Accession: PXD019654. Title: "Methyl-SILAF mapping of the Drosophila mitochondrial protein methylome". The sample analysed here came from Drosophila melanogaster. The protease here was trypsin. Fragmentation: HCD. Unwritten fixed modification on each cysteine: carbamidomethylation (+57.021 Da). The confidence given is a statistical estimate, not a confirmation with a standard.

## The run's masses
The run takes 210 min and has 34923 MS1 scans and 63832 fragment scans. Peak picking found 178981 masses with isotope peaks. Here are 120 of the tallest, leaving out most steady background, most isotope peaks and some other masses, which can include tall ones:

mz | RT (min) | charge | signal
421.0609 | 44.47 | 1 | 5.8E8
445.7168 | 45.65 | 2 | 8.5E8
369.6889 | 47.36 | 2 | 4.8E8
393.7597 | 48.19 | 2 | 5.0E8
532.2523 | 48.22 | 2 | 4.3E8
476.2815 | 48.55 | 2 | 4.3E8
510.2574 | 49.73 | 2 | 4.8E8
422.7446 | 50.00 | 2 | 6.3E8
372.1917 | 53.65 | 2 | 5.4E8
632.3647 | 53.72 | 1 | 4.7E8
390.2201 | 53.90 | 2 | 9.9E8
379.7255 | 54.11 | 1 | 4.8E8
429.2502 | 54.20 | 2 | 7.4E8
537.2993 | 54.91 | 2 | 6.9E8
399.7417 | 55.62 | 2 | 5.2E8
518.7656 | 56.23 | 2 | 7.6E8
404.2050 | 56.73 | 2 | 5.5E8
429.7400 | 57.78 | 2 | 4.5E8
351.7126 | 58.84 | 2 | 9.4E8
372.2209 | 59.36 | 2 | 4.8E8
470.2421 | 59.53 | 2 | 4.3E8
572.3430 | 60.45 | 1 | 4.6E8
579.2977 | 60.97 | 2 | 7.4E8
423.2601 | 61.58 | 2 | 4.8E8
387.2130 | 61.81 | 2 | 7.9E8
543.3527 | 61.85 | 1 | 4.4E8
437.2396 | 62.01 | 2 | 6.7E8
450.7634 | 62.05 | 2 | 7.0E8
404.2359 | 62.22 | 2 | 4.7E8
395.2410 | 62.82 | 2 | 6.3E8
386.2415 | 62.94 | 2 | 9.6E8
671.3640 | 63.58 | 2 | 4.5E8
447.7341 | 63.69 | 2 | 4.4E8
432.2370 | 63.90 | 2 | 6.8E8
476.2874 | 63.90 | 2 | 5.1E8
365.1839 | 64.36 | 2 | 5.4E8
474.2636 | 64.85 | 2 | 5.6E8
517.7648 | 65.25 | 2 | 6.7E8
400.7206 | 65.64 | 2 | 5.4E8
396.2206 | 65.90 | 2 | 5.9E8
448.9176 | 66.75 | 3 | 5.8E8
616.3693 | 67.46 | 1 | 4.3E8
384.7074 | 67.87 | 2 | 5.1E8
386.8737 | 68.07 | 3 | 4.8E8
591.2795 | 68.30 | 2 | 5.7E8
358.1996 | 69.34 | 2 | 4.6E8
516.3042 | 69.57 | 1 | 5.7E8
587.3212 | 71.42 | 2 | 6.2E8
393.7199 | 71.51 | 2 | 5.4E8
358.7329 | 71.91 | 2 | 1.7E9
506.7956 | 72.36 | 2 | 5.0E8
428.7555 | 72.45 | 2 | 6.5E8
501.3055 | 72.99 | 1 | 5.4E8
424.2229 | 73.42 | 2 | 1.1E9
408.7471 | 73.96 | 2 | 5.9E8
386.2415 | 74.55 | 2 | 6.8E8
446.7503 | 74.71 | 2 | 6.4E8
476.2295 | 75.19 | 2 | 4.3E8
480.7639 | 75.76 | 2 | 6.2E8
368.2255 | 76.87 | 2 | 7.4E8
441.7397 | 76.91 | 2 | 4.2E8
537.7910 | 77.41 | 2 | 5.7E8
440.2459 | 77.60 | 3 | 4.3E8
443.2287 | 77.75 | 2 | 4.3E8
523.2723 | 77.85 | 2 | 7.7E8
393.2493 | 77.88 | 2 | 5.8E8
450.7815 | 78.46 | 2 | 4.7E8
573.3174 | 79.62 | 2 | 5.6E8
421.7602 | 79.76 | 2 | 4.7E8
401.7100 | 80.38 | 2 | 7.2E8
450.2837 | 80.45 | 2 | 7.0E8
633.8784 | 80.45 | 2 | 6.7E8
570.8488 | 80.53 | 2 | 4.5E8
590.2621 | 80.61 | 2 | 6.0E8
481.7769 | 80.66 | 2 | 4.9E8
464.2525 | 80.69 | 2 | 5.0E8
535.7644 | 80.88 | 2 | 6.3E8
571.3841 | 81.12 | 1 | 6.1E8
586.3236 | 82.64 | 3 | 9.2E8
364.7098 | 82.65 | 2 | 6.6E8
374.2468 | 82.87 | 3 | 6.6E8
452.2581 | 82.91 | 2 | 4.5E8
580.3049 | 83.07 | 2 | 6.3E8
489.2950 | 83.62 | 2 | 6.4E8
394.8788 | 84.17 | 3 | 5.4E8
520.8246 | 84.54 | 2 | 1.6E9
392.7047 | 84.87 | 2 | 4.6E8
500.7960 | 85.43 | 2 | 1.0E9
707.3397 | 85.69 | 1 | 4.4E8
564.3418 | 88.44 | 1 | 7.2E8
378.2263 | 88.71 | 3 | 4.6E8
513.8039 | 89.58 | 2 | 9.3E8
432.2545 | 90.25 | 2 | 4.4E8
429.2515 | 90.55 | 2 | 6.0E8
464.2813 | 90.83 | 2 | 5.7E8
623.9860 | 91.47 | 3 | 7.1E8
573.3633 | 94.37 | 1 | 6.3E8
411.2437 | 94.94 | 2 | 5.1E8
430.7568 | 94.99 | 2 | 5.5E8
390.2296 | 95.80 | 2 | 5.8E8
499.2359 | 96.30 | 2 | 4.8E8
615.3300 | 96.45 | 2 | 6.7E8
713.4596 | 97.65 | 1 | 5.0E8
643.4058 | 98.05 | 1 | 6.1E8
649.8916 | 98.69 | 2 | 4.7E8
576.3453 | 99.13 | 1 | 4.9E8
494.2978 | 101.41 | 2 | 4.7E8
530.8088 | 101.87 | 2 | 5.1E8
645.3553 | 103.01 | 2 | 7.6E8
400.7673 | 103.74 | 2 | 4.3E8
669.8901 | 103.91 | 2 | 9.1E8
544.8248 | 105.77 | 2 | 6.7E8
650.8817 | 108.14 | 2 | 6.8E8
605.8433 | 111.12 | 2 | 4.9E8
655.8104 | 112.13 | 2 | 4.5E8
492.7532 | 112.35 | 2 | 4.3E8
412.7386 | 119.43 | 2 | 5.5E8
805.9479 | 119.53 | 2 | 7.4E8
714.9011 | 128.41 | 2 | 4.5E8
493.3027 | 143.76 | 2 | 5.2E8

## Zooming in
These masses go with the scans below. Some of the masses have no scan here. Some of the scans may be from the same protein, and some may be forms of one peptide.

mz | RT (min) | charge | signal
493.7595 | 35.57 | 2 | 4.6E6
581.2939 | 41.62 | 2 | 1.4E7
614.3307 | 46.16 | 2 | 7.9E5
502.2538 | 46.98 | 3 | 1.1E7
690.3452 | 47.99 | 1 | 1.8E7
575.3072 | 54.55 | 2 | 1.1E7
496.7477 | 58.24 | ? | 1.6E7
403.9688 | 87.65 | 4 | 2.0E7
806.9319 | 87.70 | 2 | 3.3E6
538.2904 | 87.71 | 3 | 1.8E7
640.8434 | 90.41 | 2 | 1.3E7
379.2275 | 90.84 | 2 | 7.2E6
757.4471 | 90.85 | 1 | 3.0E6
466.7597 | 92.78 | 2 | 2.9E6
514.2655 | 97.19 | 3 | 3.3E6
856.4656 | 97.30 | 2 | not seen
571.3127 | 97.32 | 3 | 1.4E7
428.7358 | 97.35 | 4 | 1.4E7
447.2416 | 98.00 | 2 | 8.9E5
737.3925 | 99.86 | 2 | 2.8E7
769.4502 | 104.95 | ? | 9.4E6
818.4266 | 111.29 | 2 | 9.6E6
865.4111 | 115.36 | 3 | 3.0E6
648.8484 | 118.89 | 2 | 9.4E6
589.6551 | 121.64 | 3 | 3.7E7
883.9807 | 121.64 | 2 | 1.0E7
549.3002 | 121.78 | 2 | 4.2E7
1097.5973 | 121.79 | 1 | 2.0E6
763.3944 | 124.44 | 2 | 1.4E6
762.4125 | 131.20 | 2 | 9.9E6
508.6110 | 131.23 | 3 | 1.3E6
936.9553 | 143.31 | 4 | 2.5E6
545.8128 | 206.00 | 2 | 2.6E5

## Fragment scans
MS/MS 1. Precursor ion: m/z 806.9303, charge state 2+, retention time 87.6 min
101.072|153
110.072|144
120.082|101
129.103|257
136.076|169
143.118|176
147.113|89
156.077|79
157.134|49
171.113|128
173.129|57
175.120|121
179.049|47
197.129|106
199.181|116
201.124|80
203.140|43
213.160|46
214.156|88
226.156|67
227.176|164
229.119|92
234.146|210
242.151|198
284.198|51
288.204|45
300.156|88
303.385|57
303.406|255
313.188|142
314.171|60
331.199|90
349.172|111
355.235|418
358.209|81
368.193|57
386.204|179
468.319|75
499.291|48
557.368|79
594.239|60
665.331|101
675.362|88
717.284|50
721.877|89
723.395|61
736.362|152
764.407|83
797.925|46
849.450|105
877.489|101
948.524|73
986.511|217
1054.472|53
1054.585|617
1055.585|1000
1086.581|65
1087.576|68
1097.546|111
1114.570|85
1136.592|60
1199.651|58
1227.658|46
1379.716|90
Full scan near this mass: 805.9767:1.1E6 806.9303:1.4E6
Fragment ions: y1 = 147.113; y2 = 234.146; y3 = 349.172; y6 = 665.331; y7 = 736.362; y8 = 849.450; y9 = 986.511; y10 = 1114.570; y11 = 1227.658; y14^2+ = 721.877; b2 = 171.113; b5 = 386.204; b6 = 499.291; b8 = 764.407; b9 = 877.489; b10 = 948.524; b12 = 1136.592; b14 = 1379.716; y1-18 = 129.103; y10-17 = 1097.546; b5-18 = 368.193; a2 = 143.118; a5 = 358.209; parent-18^2+ = 797.925; internal-GAI = 242.151; internal-AIQ = 313.188; imm(Q) = 101.072; imm(H) = 110.072
Top hit: GISGAIQHLAGMKDSK
Probability: 99%

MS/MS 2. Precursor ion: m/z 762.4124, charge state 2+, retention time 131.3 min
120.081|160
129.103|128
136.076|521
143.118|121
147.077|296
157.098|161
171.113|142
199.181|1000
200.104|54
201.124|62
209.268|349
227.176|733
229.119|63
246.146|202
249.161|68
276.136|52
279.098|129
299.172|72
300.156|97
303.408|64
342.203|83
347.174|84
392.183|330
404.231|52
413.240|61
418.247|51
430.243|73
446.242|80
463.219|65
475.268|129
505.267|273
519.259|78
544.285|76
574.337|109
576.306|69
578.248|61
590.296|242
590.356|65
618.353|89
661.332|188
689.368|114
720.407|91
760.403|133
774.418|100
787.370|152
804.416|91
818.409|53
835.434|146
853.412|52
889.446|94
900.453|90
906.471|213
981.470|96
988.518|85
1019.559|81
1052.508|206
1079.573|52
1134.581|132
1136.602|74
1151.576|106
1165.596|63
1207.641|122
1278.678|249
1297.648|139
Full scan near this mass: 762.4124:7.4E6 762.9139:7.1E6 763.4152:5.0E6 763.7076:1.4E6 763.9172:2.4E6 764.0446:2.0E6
Fragment ions: y2 = 147.077; y3 = 246.146; y8 = 720.407; y9 = 835.434; y10 = 906.471; y11 = 1019.559; y12 = 1134.581; y13 = 1297.648; b2 = 227.176; b4 = 505.267; b5 = 618.353; b7 = 804.416; b9 = 1079.573; b10 = 1136.602; b11 = 1207.641; b12 = 1278.678; y4-18 = 299.172; y9-17 = 818.409; y10-17 = 889.446; a2 = 199.181; a5 = 590.356; internal-VG-28 = 129.103; internal-AV-28 = 143.118; internal-VG = 157.098; internal-AV = 171.113; internal-GAA = 200.104; internal-DL-28 = 201.124; internal-DL = 229.119; internal-FGA = 276.136; internal-YD = 279.098; internal-DLA = 300.156; internal-FGAA = 347.174; internal-LYD = 392.183; internal-KFGA = 404.231; internal-YDLA = 463.219; imm(F) = 120.081; imm(Y) = 136.076
Top hit: LLYDLADKFGAAVGA
Probability: 99%

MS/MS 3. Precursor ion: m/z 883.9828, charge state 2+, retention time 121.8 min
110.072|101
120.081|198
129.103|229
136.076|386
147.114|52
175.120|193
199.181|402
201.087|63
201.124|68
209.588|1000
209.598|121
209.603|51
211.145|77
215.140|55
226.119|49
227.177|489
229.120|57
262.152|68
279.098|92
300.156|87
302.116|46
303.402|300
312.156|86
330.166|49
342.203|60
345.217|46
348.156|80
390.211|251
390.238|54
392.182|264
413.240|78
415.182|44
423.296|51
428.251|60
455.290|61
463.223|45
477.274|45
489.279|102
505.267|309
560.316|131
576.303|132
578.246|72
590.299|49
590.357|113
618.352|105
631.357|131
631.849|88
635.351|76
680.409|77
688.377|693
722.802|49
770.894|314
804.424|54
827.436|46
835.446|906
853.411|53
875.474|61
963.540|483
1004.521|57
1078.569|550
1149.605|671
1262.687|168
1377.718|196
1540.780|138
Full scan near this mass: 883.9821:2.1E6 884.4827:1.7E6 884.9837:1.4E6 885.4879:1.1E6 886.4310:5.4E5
Against scan 2, this peptide measures about 243.14 Da heavier. Recurring here: scan 2's b2, b4, b5 and b7. Shifted by that mass: scan 2's y2 to 390.211 (y4 here), y3 to 489.279 (y5 here), y8 to 963.540 (y10 here), y9 to 1078.569 (y11 here), y10 to 1149.605 (y12 here).
Fragment ions: y1 = 175.120; y2 = 262.152; y4 = 390.211; y5 = 489.279; y6 = 560.316; y7 = 631.357; y8 = 688.377; y9 = 835.446; y10 = 963.540; y11 = 1078.569; y12 = 1149.605; y13 = 1262.687; y13^2+ = 631.849; y15 = 1540.780; y15^2+ = 770.894; y16^2+ = 827.436; b2 = 227.177; b3 = 390.238; b4 = 505.267; b5 = 618.352; b7 = 804.424; a2 = 199.181; a4 = 477.274; a5 = 590.357; parent-17^2+ = 875.474; internal-DL-28 = 201.124; internal-DL = 229.120; internal-YD = 279.098; internal-DLA = 300.156; internal-LYD = 392.182; internal-DLAD = 415.182; internal-LADK = 428.251; internal-YDLA = 463.223; imm(F) = 120.081; imm(Y) = 136.076
Top hit: LLYDLADKFGAAVGASR
Probability: 99%

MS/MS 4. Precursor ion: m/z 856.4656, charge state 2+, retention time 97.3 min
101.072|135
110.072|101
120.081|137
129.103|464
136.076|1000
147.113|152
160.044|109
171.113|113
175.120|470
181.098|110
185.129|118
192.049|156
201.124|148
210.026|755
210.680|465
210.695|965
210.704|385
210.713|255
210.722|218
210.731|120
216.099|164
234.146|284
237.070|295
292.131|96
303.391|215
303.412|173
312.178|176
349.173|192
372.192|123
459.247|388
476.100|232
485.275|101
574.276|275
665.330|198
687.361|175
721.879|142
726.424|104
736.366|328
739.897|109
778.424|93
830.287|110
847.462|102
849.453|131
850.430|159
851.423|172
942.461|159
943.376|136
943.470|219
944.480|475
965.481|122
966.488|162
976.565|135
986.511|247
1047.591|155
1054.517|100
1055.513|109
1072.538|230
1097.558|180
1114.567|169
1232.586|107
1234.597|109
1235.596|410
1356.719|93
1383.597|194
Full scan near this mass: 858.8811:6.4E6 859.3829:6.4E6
Against scan 1, this peptide measures about 99.07 Da heavier. Recurring here: that scan's y2, y3, y6, y7, y8, y9, y10 and y14^2+. Moved by the same mass: that scan's b5 to 485.275 (b6 here), b9 to 976.565 (b10 here), b10 to 1047.591 (b11 here).
Fragment ions: y1 = 147.113; y2 = 234.146; y3 = 349.173; y6 = 665.330; y7 = 736.366; y8 = 849.453; y9 = 986.511; y10 = 1114.567; y14^2+ = 721.879; y15^2+ = 778.424; b6 = 485.275; b8 = 726.424; b10 = 976.565; b11 = 1047.591; b15^2+ = 739.897; y10-17 = 1097.558; a2 = 129.103; parent-18^2+ = 847.462; internal-SGA = 216.099; imm(Q) = 101.072; imm(H) = 110.072
Top hit: VGISGAIQHLAGMKDSK
Probability: 99%

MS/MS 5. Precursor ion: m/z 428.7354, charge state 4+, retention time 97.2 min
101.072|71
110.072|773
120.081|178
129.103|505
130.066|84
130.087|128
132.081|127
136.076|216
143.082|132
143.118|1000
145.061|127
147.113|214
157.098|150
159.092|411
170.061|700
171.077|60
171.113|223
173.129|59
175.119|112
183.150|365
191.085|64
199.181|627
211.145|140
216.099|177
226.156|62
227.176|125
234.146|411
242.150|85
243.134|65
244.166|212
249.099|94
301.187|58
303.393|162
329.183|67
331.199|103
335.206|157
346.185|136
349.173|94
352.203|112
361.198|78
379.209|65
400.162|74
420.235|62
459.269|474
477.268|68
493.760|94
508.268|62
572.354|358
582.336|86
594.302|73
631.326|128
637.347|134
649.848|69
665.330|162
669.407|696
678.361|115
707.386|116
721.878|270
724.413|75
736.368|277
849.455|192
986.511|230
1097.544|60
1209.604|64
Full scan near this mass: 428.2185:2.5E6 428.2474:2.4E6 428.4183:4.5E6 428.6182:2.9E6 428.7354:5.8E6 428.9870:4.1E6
The same neutral mass as scan 4, at another charge and at about the same time. The peaks in common include that scan's y1, y2, y3, y6, y7, y8, y9 and y14^2+.
Fragment ions: y1 = 147.113; y2 = 234.146; y3 = 349.173; y4 = 477.268; y6 = 665.330; y7 = 736.368; y8 = 849.455; y9 = 986.511; y9^2+ = 493.760; y12^2+ = 649.848; y13^2+ = 678.361; y14^2+ = 721.878; b2 = 157.098; y1-17 = 130.087; y10-17 = 1097.544; a2 = 129.103; internal-SGA = 216.099; internal-GAI = 242.150; internal-ISGA = 329.183; internal-IQH = 379.209; imm(Q) = 101.072; imm(H) = 110.072
Top hit: VGISGAIQHLAGMKDSK
Probability: 99%

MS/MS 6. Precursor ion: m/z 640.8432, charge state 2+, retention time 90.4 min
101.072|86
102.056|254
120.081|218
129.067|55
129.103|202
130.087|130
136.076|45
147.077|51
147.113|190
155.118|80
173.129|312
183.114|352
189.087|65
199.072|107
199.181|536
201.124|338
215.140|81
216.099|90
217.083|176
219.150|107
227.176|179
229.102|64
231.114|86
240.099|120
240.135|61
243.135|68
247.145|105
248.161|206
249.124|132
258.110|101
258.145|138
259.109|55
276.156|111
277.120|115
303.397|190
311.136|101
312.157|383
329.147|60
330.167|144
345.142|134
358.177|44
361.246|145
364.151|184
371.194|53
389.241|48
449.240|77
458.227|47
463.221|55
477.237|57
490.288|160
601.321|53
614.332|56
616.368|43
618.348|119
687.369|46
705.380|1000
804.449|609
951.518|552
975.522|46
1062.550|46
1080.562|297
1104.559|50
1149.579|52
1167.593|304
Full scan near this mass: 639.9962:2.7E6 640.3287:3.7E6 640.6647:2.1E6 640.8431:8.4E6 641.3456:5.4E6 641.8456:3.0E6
Fragment ions: y1 = 147.113; y2 = 248.161; y3 = 361.246; y4 = 490.288; y5 = 618.348; y6 = 705.380; y7 = 804.449; y8 = 951.518; y9 = 1080.562; y10 = 1167.593; b2 = 201.124; b3 = 330.167; b4 = 477.237; y1-18 = 129.103; y1-17 = 130.087; y5-17 = 601.321; y6-18 = 687.369; y9-18 = 1062.550; y10-18 = 1149.579; b2-18 = 183.114; b3-18 = 312.157; a2 = 173.129; a4 = 449.240; internal-SE-28 = 189.087; internal-SE-18 = 199.072; internal-LT = 215.140; internal-SQ = 216.099; internal-SE = 217.083; internal-FV-28 = 219.150; internal-QE-18 = 240.099; internal-EL = 243.135; internal-FV = 247.145; internal-EF-28 = 249.124; internal-QE = 258.110; internal-EF-18 = 259.109; internal-EF = 277.120; internal-SQE = 345.142; internal-SEF = 364.151; internal-QEL = 371.194; internal-SQEL = 458.227; internal-SEFV = 463.221; imm(Q) = 101.072; imm(E) = 102.056; imm(F) = 120.081
Top hit: LSEFVSQELTK
Probability: 99%

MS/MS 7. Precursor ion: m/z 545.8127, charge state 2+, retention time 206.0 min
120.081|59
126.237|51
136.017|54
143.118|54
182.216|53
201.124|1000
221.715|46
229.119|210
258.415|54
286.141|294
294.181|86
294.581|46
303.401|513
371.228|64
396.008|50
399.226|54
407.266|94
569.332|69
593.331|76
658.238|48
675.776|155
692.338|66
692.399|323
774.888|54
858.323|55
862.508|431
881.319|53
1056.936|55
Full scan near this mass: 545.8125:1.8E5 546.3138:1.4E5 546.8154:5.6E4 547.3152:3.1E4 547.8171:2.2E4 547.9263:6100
Fragment ions: y2 = 294.181; y3 = 407.266; y5 = 593.331; y6 = 692.399; y8 = 862.508; b2 = 229.119; b3 = 286.141; b4 = 399.226; b6 = 569.332; a2 = 201.124; a4 = 371.228; imm(F) = 120.081
Top hit: DIGIVADLFK
Probability: 99%

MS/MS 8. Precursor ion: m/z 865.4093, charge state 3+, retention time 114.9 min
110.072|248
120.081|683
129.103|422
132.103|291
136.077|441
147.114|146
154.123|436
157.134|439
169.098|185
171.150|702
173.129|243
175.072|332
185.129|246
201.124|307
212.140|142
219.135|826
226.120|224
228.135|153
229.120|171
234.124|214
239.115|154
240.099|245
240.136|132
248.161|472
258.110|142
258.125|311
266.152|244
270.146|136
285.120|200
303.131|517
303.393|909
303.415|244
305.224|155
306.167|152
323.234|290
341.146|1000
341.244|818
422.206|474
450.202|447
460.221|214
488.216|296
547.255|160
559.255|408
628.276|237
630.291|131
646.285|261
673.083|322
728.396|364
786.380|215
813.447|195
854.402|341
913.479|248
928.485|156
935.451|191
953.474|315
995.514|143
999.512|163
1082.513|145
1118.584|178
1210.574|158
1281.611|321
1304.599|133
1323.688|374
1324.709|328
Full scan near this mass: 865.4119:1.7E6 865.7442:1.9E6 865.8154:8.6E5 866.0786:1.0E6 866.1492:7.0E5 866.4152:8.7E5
Fragment ions: y1 = 132.103; y2 = 219.135; y3 = 306.167; y10 = 935.451; b3 = 303.131; b4 = 450.202; b5 = 547.255; b8 = 786.380; y2-18 = 201.124; b3-18 = 285.120; a4 = 422.206; internal-PAG = 226.120; internal-GAV = 228.135; internal-PAA = 240.136; internal-PPA = 266.152; internal-PAGD = 341.146; internal-TNFP = 460.221; internal-PAGDF = 488.216; internal-PAGDFA = 559.255; imm(F) = 120.081
Top hit: STNFPPAATSGGSGAVEQAPAGDFASSL
Probability: 90%

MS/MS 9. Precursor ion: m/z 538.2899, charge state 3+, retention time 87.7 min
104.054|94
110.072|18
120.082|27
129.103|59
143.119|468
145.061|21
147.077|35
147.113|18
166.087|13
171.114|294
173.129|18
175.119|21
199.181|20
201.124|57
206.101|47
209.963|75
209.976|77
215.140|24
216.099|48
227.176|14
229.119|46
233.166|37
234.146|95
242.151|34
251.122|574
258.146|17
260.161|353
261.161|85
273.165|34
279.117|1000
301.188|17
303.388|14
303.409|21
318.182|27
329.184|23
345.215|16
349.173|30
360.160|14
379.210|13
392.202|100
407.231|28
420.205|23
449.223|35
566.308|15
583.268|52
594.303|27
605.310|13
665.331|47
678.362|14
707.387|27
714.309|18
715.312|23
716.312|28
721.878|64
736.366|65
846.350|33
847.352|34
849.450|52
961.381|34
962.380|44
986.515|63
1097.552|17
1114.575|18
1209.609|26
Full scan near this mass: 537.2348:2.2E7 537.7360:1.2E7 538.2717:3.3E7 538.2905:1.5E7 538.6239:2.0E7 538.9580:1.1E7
Same neutral mass as scan 1, in a different charge state and at about the same time. Shared peaks include that scan's y2, y3, y6, y7, y8, y9, y10 and y14^2+.
Fragment ions: y1 = 147.113; y2 = 234.146; y3 = 349.173; y6 = 665.331; y7 = 736.366; y8 = 849.450; y9 = 986.515; y10 = 1114.575; y13^2+ = 678.362; y14^2+ = 721.878; b2 = 171.114; b3 = 258.146; y1-18 = 129.103; y3-18^2+ = 166.087; y10-17 = 1097.552; a2 = 143.119; internal-SGA = 216.099; internal-GAI = 242.151; internal-ISGA = 329.184; internal-IQH = 379.210; imm(M) = 104.054; imm(H) = 110.072
Top hit: GISGAIQHLAGMKDSK
Probability: 99%

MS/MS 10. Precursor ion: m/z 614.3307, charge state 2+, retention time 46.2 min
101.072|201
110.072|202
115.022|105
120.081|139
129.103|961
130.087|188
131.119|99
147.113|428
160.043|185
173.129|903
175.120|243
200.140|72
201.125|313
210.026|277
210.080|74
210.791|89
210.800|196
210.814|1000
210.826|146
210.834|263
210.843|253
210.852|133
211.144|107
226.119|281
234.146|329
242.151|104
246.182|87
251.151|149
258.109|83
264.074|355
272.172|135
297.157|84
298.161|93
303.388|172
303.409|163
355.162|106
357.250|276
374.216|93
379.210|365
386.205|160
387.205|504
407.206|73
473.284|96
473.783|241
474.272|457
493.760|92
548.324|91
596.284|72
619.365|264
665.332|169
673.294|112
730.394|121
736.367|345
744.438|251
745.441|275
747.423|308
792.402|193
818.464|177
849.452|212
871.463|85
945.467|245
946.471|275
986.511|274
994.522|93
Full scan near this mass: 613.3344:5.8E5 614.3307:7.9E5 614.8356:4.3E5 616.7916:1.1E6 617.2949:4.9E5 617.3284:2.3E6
Relative to scan 1, this peptide measures about 385.20 Da lighter. Recurring here: that scan's y1, y2, y6, y7, y8 and y9. Moved by the same mass: that scan's b8 to 379.210 (b3 here), b14 to 994.522 (b9 here).
Fragment ions: y1 = 147.113; y2 = 234.146; y6 = 665.332; y7 = 736.367; y8 = 849.452; y9 = 986.511; y9^2+ = 493.760; b2 = 242.151; b3 = 379.210; b9 = 994.522; y1-18 = 129.103; y1-17 = 130.087; imm(Q) = 101.072; imm(H) = 110.072
Top hit: IQHLAGMKDSK
Probability: 99%

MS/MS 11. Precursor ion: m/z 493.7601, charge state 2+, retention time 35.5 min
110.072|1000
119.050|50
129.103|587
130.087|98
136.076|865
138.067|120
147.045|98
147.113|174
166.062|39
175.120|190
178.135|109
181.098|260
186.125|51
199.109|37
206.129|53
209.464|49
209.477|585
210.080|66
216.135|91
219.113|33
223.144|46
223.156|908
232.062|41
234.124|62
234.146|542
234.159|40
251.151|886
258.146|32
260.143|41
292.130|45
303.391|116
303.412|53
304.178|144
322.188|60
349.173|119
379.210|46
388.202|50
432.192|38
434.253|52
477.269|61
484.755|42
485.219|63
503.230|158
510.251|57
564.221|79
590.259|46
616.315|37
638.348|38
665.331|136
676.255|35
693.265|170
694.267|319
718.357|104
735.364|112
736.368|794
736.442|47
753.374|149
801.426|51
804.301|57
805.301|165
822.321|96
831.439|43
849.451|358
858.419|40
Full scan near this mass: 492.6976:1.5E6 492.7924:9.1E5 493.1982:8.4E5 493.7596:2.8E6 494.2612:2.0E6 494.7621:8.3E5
Compared with scan 10, the neutral mass is about 241.14 Da lighter. Recurring here: scan 10's y1, y2, y6, y7 and y8. Shifted by that mass: scan 10's b9 to 753.374 (b7 here).
Fragment ions: y1 = 147.113; y2 = 234.146; y3 = 349.173; y4 = 477.269; y6 = 665.331; y7 = 736.368; y8 = 849.451; b2 = 251.151; b3 = 322.188; b4 = 379.210; b5 = 510.251; b6 = 638.348; b7 = 753.374; y1-18 = 129.103; y1-17 = 130.087; y2-18 = 216.135; y7-18 = 718.357; y8-18 = 831.439; b3-18 = 304.178; b7-18 = 735.364; a2 = 223.156; parent-18^2+ = 484.755; internal-MK = 260.143; internal-AGMK = 388.202; internal-GMKD = 432.192; imm(H) = 110.072
Top hit: HLAGMKDSK
Probability: 99%

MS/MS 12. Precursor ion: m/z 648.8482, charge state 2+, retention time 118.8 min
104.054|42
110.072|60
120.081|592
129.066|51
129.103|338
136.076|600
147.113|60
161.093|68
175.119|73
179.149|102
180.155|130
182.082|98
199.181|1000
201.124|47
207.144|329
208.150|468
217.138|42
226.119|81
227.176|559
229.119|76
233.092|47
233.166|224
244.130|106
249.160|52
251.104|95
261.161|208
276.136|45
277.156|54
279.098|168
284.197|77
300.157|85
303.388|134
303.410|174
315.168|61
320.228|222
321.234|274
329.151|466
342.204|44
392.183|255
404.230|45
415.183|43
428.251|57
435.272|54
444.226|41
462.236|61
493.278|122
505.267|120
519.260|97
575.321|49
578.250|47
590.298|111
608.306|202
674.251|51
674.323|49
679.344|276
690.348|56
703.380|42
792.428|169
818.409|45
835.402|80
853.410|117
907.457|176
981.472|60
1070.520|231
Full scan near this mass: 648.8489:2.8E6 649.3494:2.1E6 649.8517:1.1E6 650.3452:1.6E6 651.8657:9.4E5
Relative to scan 2, this peptide measures about 227.13 Da lighter. Recurring here: scan 2's b2 and b4. Moved by the same mass: scan 2's y8 to 493.278 (y5 here), y9 to 608.306 (y6 here), y10 to 679.344 (y7 here), y11 to 792.428 (y8 here), y12 to 907.457 (y9 here).
Fragment ions: y2 = 161.093; y5 = 493.278; y6 = 608.306; y7 = 679.344; y8 = 792.428; y9 = 907.457; y10 = 1070.520; b2 = 227.176; b4 = 505.267; y6-18 = 590.298; a2 = 199.181; internal-GA = 129.066; internal-DL-28 = 201.124; internal-DL = 229.119; internal-DK = 244.130; internal-LY-28 = 249.160; internal-YD-28 = 251.104; internal-FGA = 276.136; internal-LY = 277.156; internal-YD = 279.098; internal-DLA = 300.157; internal-ADK = 315.168; internal-LYD = 392.183; internal-KFGA = 404.230; internal-DLAD = 415.183; internal-LADK = 428.251; internal-ADKF = 462.236; imm(F) = 120.081; imm(Y) = 136.076
Top hit: LLYDLADKFGAA
Probability: 99%

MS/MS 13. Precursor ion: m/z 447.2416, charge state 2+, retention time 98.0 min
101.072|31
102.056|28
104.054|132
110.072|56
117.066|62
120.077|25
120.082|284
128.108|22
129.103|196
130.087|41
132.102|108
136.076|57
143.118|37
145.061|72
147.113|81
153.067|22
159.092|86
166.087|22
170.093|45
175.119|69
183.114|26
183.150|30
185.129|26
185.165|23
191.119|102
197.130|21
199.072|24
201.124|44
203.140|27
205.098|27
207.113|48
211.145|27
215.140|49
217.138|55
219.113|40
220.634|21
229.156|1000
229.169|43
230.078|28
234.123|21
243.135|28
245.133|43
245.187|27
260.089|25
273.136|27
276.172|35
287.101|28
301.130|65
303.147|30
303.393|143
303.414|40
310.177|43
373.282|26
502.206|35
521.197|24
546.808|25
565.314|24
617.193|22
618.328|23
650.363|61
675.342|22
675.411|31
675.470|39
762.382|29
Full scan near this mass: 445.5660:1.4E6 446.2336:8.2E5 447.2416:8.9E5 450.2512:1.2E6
Fragment ions: y1 = 132.102; y2 = 245.187; y3 = 373.282; b2 = 145.061; b3 = 260.089; b5 = 521.197; b7 = 762.382; a2 = 117.066; imm(F) = 120.082
Top hit: SGDNFKLL
Probability: 55%

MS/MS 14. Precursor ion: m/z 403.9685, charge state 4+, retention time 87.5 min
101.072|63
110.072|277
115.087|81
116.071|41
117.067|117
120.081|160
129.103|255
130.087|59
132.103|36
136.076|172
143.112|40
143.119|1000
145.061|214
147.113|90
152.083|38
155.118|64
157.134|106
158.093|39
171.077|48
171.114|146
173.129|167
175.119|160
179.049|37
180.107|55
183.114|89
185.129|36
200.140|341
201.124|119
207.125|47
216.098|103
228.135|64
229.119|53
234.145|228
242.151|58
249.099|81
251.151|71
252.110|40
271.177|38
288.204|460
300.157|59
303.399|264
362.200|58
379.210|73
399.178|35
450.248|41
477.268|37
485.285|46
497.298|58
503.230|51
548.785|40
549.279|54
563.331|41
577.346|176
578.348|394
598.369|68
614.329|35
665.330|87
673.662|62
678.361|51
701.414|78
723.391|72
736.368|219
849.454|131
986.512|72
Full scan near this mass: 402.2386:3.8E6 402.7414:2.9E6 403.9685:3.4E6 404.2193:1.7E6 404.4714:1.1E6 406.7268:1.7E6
Same neutral mass as scan 1, in a different charge state and at about the same time. Recurring here: that scan's b2, y1, y2, y6, y7, y8 and y9.
Fragment ions: y1 = 147.113; y2 = 234.145; y4 = 477.268; y6 = 665.330; y7 = 736.368; y8 = 849.454; y9 = 986.512; y11^2+ = 614.329; y13^2+ = 678.361; b2 = 171.114; y1-18 = 129.103; y1-17 = 130.087; y10-18^2+ = 548.785; y10-17^2+ = 549.279; a2 = 143.119; internal-SGA = 216.098; internal-GAI = 242.151; internal-IQH = 379.210; internal-AIQH = 450.248; imm(Q) = 101.072; imm(H) = 110.072
Top hit: GISGAIQHLAGMKDSK
Probability: 99%

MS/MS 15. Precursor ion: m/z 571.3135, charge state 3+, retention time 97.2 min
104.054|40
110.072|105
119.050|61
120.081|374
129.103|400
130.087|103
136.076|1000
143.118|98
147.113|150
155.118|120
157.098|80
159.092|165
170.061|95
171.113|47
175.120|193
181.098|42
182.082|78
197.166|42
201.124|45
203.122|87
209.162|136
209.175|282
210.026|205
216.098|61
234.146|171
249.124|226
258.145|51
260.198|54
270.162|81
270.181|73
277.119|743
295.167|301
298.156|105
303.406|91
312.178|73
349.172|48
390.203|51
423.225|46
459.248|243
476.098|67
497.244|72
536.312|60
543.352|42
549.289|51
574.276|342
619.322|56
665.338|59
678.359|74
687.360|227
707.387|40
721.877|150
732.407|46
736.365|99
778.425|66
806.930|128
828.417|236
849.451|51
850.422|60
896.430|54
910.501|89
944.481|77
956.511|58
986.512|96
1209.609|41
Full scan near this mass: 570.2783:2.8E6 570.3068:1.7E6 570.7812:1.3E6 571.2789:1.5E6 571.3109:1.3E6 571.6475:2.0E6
The same neutral mass as scan 4, in a different charge state and at about the same time. Recurring here: scan 4's y2, y3, y6, y7, y8, y9, y14^2+ and y15^2+.
Fragment ions: y1 = 147.113; y2 = 234.146; y3 = 349.172; y6 = 665.338; y7 = 736.365; y8 = 849.451; y9 = 986.512; y13^2+ = 678.359; y14^2+ = 721.877; y15^2+ = 778.425; y16^2+ = 806.930; b2 = 157.098; b3 = 270.181; y1-17 = 130.087; a2 = 129.103; internal-SGA = 216.098; internal-GIS = 258.145; imm(M) = 104.054; imm(H) = 110.072
Top hit: VGISGAIQHLAGMKDSK
Probability: 99%

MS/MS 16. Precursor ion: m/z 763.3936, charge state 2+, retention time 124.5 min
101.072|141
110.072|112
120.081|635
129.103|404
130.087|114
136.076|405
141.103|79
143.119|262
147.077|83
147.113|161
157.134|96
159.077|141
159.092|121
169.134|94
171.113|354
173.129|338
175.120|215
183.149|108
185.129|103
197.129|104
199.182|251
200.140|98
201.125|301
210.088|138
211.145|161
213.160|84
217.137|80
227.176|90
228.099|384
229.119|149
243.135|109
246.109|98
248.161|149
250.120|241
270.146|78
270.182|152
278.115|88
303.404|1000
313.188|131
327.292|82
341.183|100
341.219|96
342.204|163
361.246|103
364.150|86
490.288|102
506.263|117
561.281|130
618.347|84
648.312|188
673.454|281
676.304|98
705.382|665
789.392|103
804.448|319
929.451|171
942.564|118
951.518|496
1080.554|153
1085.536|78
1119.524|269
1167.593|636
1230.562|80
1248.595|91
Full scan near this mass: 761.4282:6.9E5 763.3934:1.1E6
Against scan 6, this peptide measures about 245.10 Da heavier. Shared peaks include that scan's y3, y4, y5, y6, y7, y8, y9 and y10.
Fragment ions: y1 = 147.113; y2 = 248.161; y3 = 361.246; y4 = 490.288; y5 = 618.347; y6 = 705.382; y7 = 804.448; y8 = 951.518; y9 = 1080.554; y10 = 1167.593; b2 = 159.077; b3 = 246.109; y1-18 = 129.103; y1-17 = 130.087; b3-18 = 228.099; b4-18 = 341.183; internal-SEF = 364.150; imm(Q) = 101.072; imm(F) = 120.081
Top hit: ASSLSEFVSQELTK
Probability: 99%

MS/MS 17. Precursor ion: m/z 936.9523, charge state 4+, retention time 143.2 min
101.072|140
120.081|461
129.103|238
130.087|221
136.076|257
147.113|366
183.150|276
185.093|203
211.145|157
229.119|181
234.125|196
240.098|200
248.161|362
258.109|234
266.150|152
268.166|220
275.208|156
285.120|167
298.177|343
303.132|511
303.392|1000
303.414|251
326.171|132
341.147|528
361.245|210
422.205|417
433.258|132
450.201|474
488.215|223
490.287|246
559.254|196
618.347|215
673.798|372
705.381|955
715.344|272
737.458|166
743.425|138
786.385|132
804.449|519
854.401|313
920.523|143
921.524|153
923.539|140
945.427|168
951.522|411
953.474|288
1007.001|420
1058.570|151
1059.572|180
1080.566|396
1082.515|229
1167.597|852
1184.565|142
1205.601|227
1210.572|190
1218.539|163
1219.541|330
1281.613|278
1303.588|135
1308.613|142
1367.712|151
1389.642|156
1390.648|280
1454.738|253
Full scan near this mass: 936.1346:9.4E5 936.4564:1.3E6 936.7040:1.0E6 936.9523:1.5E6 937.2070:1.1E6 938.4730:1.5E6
Fragment ions: y1 = 147.113; y2 = 248.161; y3 = 361.245; y4 = 490.287; y5 = 618.347; y6 = 705.381; y7 = 804.449; y8 = 951.522; y9 = 1080.566; y10 = 1167.597; y12 = 1367.712; y13 = 1454.738; y19^2+ = 1007.001; b3 = 303.132; b4 = 450.201; b7 = 715.344; b8 = 786.385; b15 = 1303.588; y1-18 = 129.103; y1-17 = 130.087; b3-18 = 285.120; a4 = 422.205; internal-VE = 229.119; internal-EQ-18 = 240.098; internal-EQ = 258.109; internal-PPA = 266.150; internal-PAGD = 341.147; internal-PAGDF = 488.215; internal-PAGDFA = 559.254; imm(Q) = 101.072; imm(F) = 120.081
Top hit: STNFPPAATSGGSGAVEQAPAGDFASSLSEFVSQELTK via the M+2 peak
Probability: 85%

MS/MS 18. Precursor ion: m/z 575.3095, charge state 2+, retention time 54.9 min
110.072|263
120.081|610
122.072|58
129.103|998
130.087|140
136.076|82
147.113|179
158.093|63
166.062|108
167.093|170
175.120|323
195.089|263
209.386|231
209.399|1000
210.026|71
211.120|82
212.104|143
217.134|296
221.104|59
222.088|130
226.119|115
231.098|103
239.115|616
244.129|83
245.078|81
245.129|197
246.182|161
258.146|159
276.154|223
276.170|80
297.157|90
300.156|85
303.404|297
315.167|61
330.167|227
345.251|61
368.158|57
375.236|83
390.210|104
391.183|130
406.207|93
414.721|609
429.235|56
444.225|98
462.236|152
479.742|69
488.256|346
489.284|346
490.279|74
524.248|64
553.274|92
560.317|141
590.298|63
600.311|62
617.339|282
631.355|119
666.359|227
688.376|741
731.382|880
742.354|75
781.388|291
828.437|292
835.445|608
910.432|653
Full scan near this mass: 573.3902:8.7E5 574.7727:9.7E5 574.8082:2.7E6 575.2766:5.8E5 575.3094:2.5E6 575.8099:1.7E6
Relative to scan 3, the neutral mass is about 617.35 Da lighter. Recurring here: that scan's y1, y4, y5, y6, y7, y8 and y9.
Fragment ions: y1 = 175.120; y4 = 390.210; y5 = 489.284; y6 = 560.317; y7 = 631.355; y8 = 688.376; y9 = 835.445; b3 = 315.167; b4 = 462.236; b6 = 590.298; b11^2+ = 488.256; y1-17 = 158.093; b3-18 = 297.157; b4-18 = 444.225; b11-17^2+ = 479.742; imm(F) = 120.081
Top hit: ADKFGAAVGASR
Probability: 99%

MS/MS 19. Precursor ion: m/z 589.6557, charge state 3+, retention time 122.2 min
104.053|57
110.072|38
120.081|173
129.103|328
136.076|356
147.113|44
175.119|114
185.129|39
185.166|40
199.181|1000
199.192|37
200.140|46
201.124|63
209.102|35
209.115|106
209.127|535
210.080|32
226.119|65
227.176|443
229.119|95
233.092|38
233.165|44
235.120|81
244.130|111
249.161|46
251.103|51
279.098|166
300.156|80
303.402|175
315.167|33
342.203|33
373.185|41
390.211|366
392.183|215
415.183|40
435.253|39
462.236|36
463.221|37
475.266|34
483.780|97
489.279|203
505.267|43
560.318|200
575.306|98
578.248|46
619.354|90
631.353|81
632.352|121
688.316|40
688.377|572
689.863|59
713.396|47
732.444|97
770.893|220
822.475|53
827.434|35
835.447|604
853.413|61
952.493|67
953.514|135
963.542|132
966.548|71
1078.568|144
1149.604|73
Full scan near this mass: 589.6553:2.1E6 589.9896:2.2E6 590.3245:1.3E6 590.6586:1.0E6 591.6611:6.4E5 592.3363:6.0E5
The same neutral mass as scan 3, at another charge and at about the same time. Recurring here: that scan's y7, y8, y9, y10, y11, y12, y15^2+ and y16^2+.
Fragment ions: y1 = 175.119; y4 = 390.211; y5 = 489.279; y6 = 560.318; y7 = 631.353; y8 = 688.377; y9 = 835.447; y10 = 963.542; y11 = 1078.568; y12 = 1149.604; y12^2+ = 575.306; y15^2+ = 770.893; y16^2+ = 827.434; b2 = 227.176; b4 = 505.267; y4-17 = 373.185; a2 = 199.181; internal-LA = 185.129; internal-DL-28 = 201.124; internal-DL = 229.119; internal-DK = 244.130; internal-YD-28 = 251.103; internal-YD = 279.098; internal-DLA = 300.156; internal-ADK = 315.167; internal-LYD = 392.183; internal-DLAD = 415.183; internal-ADKF = 462.236; internal-YDLA = 463.221; imm(F) = 120.081; imm(Y) = 136.076
Top hit: LLYDLADKFGAAVGASR
Probability: 99%

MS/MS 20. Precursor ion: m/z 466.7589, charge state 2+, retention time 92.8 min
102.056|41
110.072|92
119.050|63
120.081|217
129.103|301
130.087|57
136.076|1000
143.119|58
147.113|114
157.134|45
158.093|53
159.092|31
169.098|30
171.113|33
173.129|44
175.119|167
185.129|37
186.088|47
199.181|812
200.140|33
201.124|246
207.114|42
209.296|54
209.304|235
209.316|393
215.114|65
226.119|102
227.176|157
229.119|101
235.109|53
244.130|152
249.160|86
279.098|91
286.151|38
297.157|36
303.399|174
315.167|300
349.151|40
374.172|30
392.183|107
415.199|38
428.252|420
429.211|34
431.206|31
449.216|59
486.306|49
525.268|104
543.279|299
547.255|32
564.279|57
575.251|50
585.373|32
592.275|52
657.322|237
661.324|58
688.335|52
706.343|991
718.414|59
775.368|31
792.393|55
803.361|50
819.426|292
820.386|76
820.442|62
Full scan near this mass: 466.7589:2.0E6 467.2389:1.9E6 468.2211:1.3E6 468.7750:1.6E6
Compared with scan 12, this peptide measures about 364.18 Da lighter. Recurring here: that scan's b2. Shifted by that mass: that scan's y6 to 244.130 (y2 here), y7 to 315.167 (y3 here), y8 to 428.252 (y4 here), y9 to 543.279 (y5 here), y10 to 706.343 (y6 here).
Fragment ions: y1 = 147.113; y2 = 244.130; y3 = 315.167; y4 = 428.252; y5 = 543.279; y6 = 706.343; y7 = 819.426; b2 = 227.176; y1-18 = 129.103; y1-17 = 130.087; y2-18 = 226.119; y3-18 = 297.157; y5-18 = 525.268; y6-18 = 688.335; a2 = 199.181; internal-LA-28 = 157.134; internal-LA = 185.129; internal-DL-28 = 201.124; internal-DL = 229.119; internal-YD = 279.098; internal-LYD = 392.183; imm(Y) = 136.076
Top hit: LLYDLAD(-h2o)K
Probability: 90%

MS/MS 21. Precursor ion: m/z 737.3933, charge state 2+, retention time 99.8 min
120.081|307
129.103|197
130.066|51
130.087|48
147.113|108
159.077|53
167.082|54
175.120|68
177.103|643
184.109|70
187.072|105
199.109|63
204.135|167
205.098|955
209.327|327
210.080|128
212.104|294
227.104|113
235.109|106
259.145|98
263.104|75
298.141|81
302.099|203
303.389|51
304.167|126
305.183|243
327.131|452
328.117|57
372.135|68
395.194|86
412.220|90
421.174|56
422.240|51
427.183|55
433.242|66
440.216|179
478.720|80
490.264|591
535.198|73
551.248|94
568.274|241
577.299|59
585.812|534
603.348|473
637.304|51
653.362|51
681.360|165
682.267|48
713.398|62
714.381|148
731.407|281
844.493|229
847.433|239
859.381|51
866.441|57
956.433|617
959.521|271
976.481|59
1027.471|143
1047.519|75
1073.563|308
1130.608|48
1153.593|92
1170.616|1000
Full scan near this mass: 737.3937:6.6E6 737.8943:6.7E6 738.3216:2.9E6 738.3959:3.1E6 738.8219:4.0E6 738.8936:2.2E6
Fragment ions: y1 = 147.113; y2 = 204.135; y3 = 305.183; y4 = 433.242; y5 = 490.264; y6 = 603.348; y7 = 731.407; y8 = 844.493; y9 = 959.521; y10 = 1073.563; y11 = 1170.616; y11^2+ = 585.812; b2 = 205.098; b3 = 304.167; y1-18 = 129.103; y1-17 = 130.087; y7-18 = 713.398; y7-17 = 714.381; y11-17 = 1153.593; y11-17^2+ = 577.299; a2 = 177.103; internal-TG = 159.077; internal-PN-28 = 184.109; internal-PN = 212.104; internal-PND = 327.131; internal-PNDL = 440.216; internal-PNDLQ = 568.274; internal-PNDLQI = 681.360; imm(F) = 120.081
Top hit: GFVPNDLQIGQTGK
Probability: 99%

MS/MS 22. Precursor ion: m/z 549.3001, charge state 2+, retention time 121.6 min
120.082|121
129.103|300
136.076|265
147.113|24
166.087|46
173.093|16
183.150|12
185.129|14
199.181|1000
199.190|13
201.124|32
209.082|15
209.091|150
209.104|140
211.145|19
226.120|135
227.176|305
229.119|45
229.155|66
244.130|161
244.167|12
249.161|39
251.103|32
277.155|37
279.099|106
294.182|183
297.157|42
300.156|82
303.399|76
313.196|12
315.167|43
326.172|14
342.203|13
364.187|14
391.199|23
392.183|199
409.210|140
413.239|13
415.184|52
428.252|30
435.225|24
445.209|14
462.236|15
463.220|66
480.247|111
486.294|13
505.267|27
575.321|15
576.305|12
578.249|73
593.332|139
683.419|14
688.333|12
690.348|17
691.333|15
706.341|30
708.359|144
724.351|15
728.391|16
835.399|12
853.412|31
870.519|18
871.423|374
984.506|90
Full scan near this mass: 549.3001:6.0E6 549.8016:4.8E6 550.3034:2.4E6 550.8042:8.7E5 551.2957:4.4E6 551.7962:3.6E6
Relative to scan 12, this peptide measures about 199.10 Da lighter. Recurring here: that scan's b2 and b4. Moved by the same mass: that scan's y5 to 294.182 (y2 here), y6 to 409.210 (y3 here), y7 to 480.247 (y4 here), y8 to 593.332 (y5 here), y9 to 708.359 (y6 here).
Fragment ions: y1 = 166.087; y2 = 294.182; y3 = 409.210; y4 = 480.247; y5 = 593.332; y6 = 708.359; y7 = 871.423; y8 = 984.506; b2 = 227.176; b4 = 505.267; y2-17 = 277.155; y3-18 = 391.199; y3-17 = 392.183; y4-18 = 462.236; y4-17 = 463.220; y5-18 = 575.321; y5-17 = 576.305; y6-18 = 690.348; y6-17 = 691.333; y7-18 = 853.412; a2 = 199.181; internal-LA = 185.129; internal-DL-28 = 201.124; internal-DL = 229.119; internal-DK = 244.130; internal-YD-28 = 251.103; internal-YD = 279.099; internal-DLA = 300.156; internal-ADK = 315.167; internal-DLAD = 415.184; internal-LADK = 428.252; imm(F) = 120.082; imm(Y) = 136.076
Top hit: LLYDLADKF
Probability: 99%

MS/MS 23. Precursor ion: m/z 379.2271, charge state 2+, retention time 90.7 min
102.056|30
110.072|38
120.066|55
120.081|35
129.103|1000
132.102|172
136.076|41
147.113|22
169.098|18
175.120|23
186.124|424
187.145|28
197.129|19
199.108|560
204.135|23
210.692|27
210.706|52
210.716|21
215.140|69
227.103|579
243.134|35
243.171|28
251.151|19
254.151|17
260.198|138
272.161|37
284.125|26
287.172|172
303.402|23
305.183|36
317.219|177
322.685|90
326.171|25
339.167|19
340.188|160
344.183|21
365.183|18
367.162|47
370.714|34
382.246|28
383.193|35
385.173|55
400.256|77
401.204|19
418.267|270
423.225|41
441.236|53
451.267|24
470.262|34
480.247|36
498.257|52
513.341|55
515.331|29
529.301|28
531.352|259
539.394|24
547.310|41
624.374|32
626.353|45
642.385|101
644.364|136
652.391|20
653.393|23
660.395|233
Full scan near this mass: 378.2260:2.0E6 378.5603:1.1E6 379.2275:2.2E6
Fragment ions: y1 = 132.102; y2 = 260.198; y3 = 317.219; y4 = 418.267; y5 = 531.352; y6 = 660.395; b2 = 227.103; b3 = 340.188; b4 = 441.236; b5 = 498.257; b6 = 626.353; y2-17 = 243.171; y4-18 = 400.256; y5-18 = 513.341; y6-18 = 642.385; b4-18 = 423.225; b5-18 = 480.247; a2 = 199.108; a5 = 470.262; parent-17^2+ = 370.714; internal-GK = 186.124; internal-LT-28 = 187.145; internal-LT-18 = 197.129; internal-LT = 215.140; internal-EL = 243.134; internal-LTG-18 = 254.151; internal-LTG = 272.161; internal-TGK = 287.172; internal-ELT-18 = 326.171; internal-ELT = 344.183; internal-ELTG = 401.204; imm(E) = 102.056
Top hit: PELTGKL
Probability: 99%

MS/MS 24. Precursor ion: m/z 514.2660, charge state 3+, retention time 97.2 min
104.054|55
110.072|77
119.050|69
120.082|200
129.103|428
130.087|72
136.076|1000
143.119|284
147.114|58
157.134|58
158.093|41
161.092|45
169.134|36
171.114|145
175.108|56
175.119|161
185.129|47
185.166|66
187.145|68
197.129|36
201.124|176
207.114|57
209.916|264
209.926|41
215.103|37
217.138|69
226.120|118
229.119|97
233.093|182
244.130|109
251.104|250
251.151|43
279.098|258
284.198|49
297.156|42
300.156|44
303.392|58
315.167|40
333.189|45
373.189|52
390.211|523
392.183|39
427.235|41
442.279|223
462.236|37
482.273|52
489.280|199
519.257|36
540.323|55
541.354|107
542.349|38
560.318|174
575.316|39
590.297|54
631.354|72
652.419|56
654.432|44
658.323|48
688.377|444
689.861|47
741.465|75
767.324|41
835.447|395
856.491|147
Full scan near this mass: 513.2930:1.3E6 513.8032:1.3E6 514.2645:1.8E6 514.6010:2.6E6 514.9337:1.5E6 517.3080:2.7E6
Relative to scan 19, this peptide measures about 226.17 Da lighter. Shared peaks include scan 19's y1, y4, y5, y6, y7, y8 and y9. Shifted by that mass: that scan's b4 to 279.098 (b2 here).
Fragment ions: y1 = 175.119; y3 = 333.189; y4 = 390.211; y5 = 489.280; y6 = 560.318; y7 = 631.354; y8 = 688.377; y9 = 835.447; y10^2+ = 482.273; b2 = 279.098; b3 = 392.183; y1-17 = 158.093; y4-17 = 373.189; a2 = 251.104; internal-AV-28 = 143.119; internal-LA-28 = 157.134; internal-AV = 171.114; internal-LA = 185.129; internal-DL-28 = 201.124; internal-DL = 229.119; internal-DK = 244.130; internal-DLA = 300.156; internal-ADK = 315.167; internal-ADKF = 462.236; imm(F) = 120.082; imm(Y) = 136.076
Top hit: YDLADKFGAAVGASR
Probability: 99%

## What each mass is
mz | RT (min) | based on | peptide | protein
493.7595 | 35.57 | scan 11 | HLAGMKDSK | wal
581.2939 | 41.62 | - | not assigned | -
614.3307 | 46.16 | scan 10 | IQHLAGMKDSK | wal
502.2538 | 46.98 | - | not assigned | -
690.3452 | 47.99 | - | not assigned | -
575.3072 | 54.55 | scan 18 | ADKFGAAVGASR | wal
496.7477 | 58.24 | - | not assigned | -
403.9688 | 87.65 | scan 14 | GISGAIQHLAGMKDSK | wal
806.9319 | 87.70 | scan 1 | GISGAIQHLAGMKDSK | wal
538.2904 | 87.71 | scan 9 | GISGAIQHLAGMKDSK | wal
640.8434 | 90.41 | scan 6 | LSEFVSQELTK | wal
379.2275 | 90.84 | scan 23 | PELTGKL | wal
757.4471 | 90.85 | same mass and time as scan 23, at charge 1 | PELTGKL | wal
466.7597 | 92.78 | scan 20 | LLYDLAD(-h2o)K | wal
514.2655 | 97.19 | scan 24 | YDLADKFGAAVGASR | wal
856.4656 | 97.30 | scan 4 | VGISGAIQHLAGMKDSK | wal
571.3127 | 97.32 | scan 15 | VGISGAIQHLAGMKDSK | wal
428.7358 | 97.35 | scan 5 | VGISGAIQHLAGMKDSK | wal
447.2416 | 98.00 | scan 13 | SGDNFKLL (uncertain) | wal, if the peptide is right
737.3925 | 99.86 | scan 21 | GFVPNDLQIGQTGK | wal
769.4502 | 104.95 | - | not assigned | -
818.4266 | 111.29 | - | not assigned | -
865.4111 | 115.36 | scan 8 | STNFPPAATSGGSGAVEQAPAGDFASSL | wal
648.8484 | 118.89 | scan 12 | LLYDLADKFGAA | wal
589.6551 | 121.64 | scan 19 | LLYDLADKFGAAVGASR | wal
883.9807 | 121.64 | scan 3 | LLYDLADKFGAAVGASR | wal
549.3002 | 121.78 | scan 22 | LLYDLADKF | wal
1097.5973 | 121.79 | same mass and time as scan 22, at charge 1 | LLYDLADKF | wal
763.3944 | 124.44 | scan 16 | ASSLSEFVSQELTK | wal
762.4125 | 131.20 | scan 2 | LLYDLADKFGAAVGA | wal
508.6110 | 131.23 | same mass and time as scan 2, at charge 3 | LLYDLADKFGAAVGA | wal
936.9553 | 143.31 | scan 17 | STNFPPAATSGGSGAVEQAPAGDFASSLSEFVSQELTK via the M+2 peak | wal
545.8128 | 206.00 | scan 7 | DIGIVADLFK | wal

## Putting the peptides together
- Scans 1, 2, 3, 4, 5, 6, 7, 8, 9, 10, 11, 12, 14, 15, 16, 17, 18, 19, 20, 21, 22, 23 and 24: 18 peptides of LD07532p (wal, Q7KLW5). These scans cover residues 179-216, 243-259, 265-278, 288-304, 322-331 and 334-340 of its 340 residues. Scan 13 may belong here too.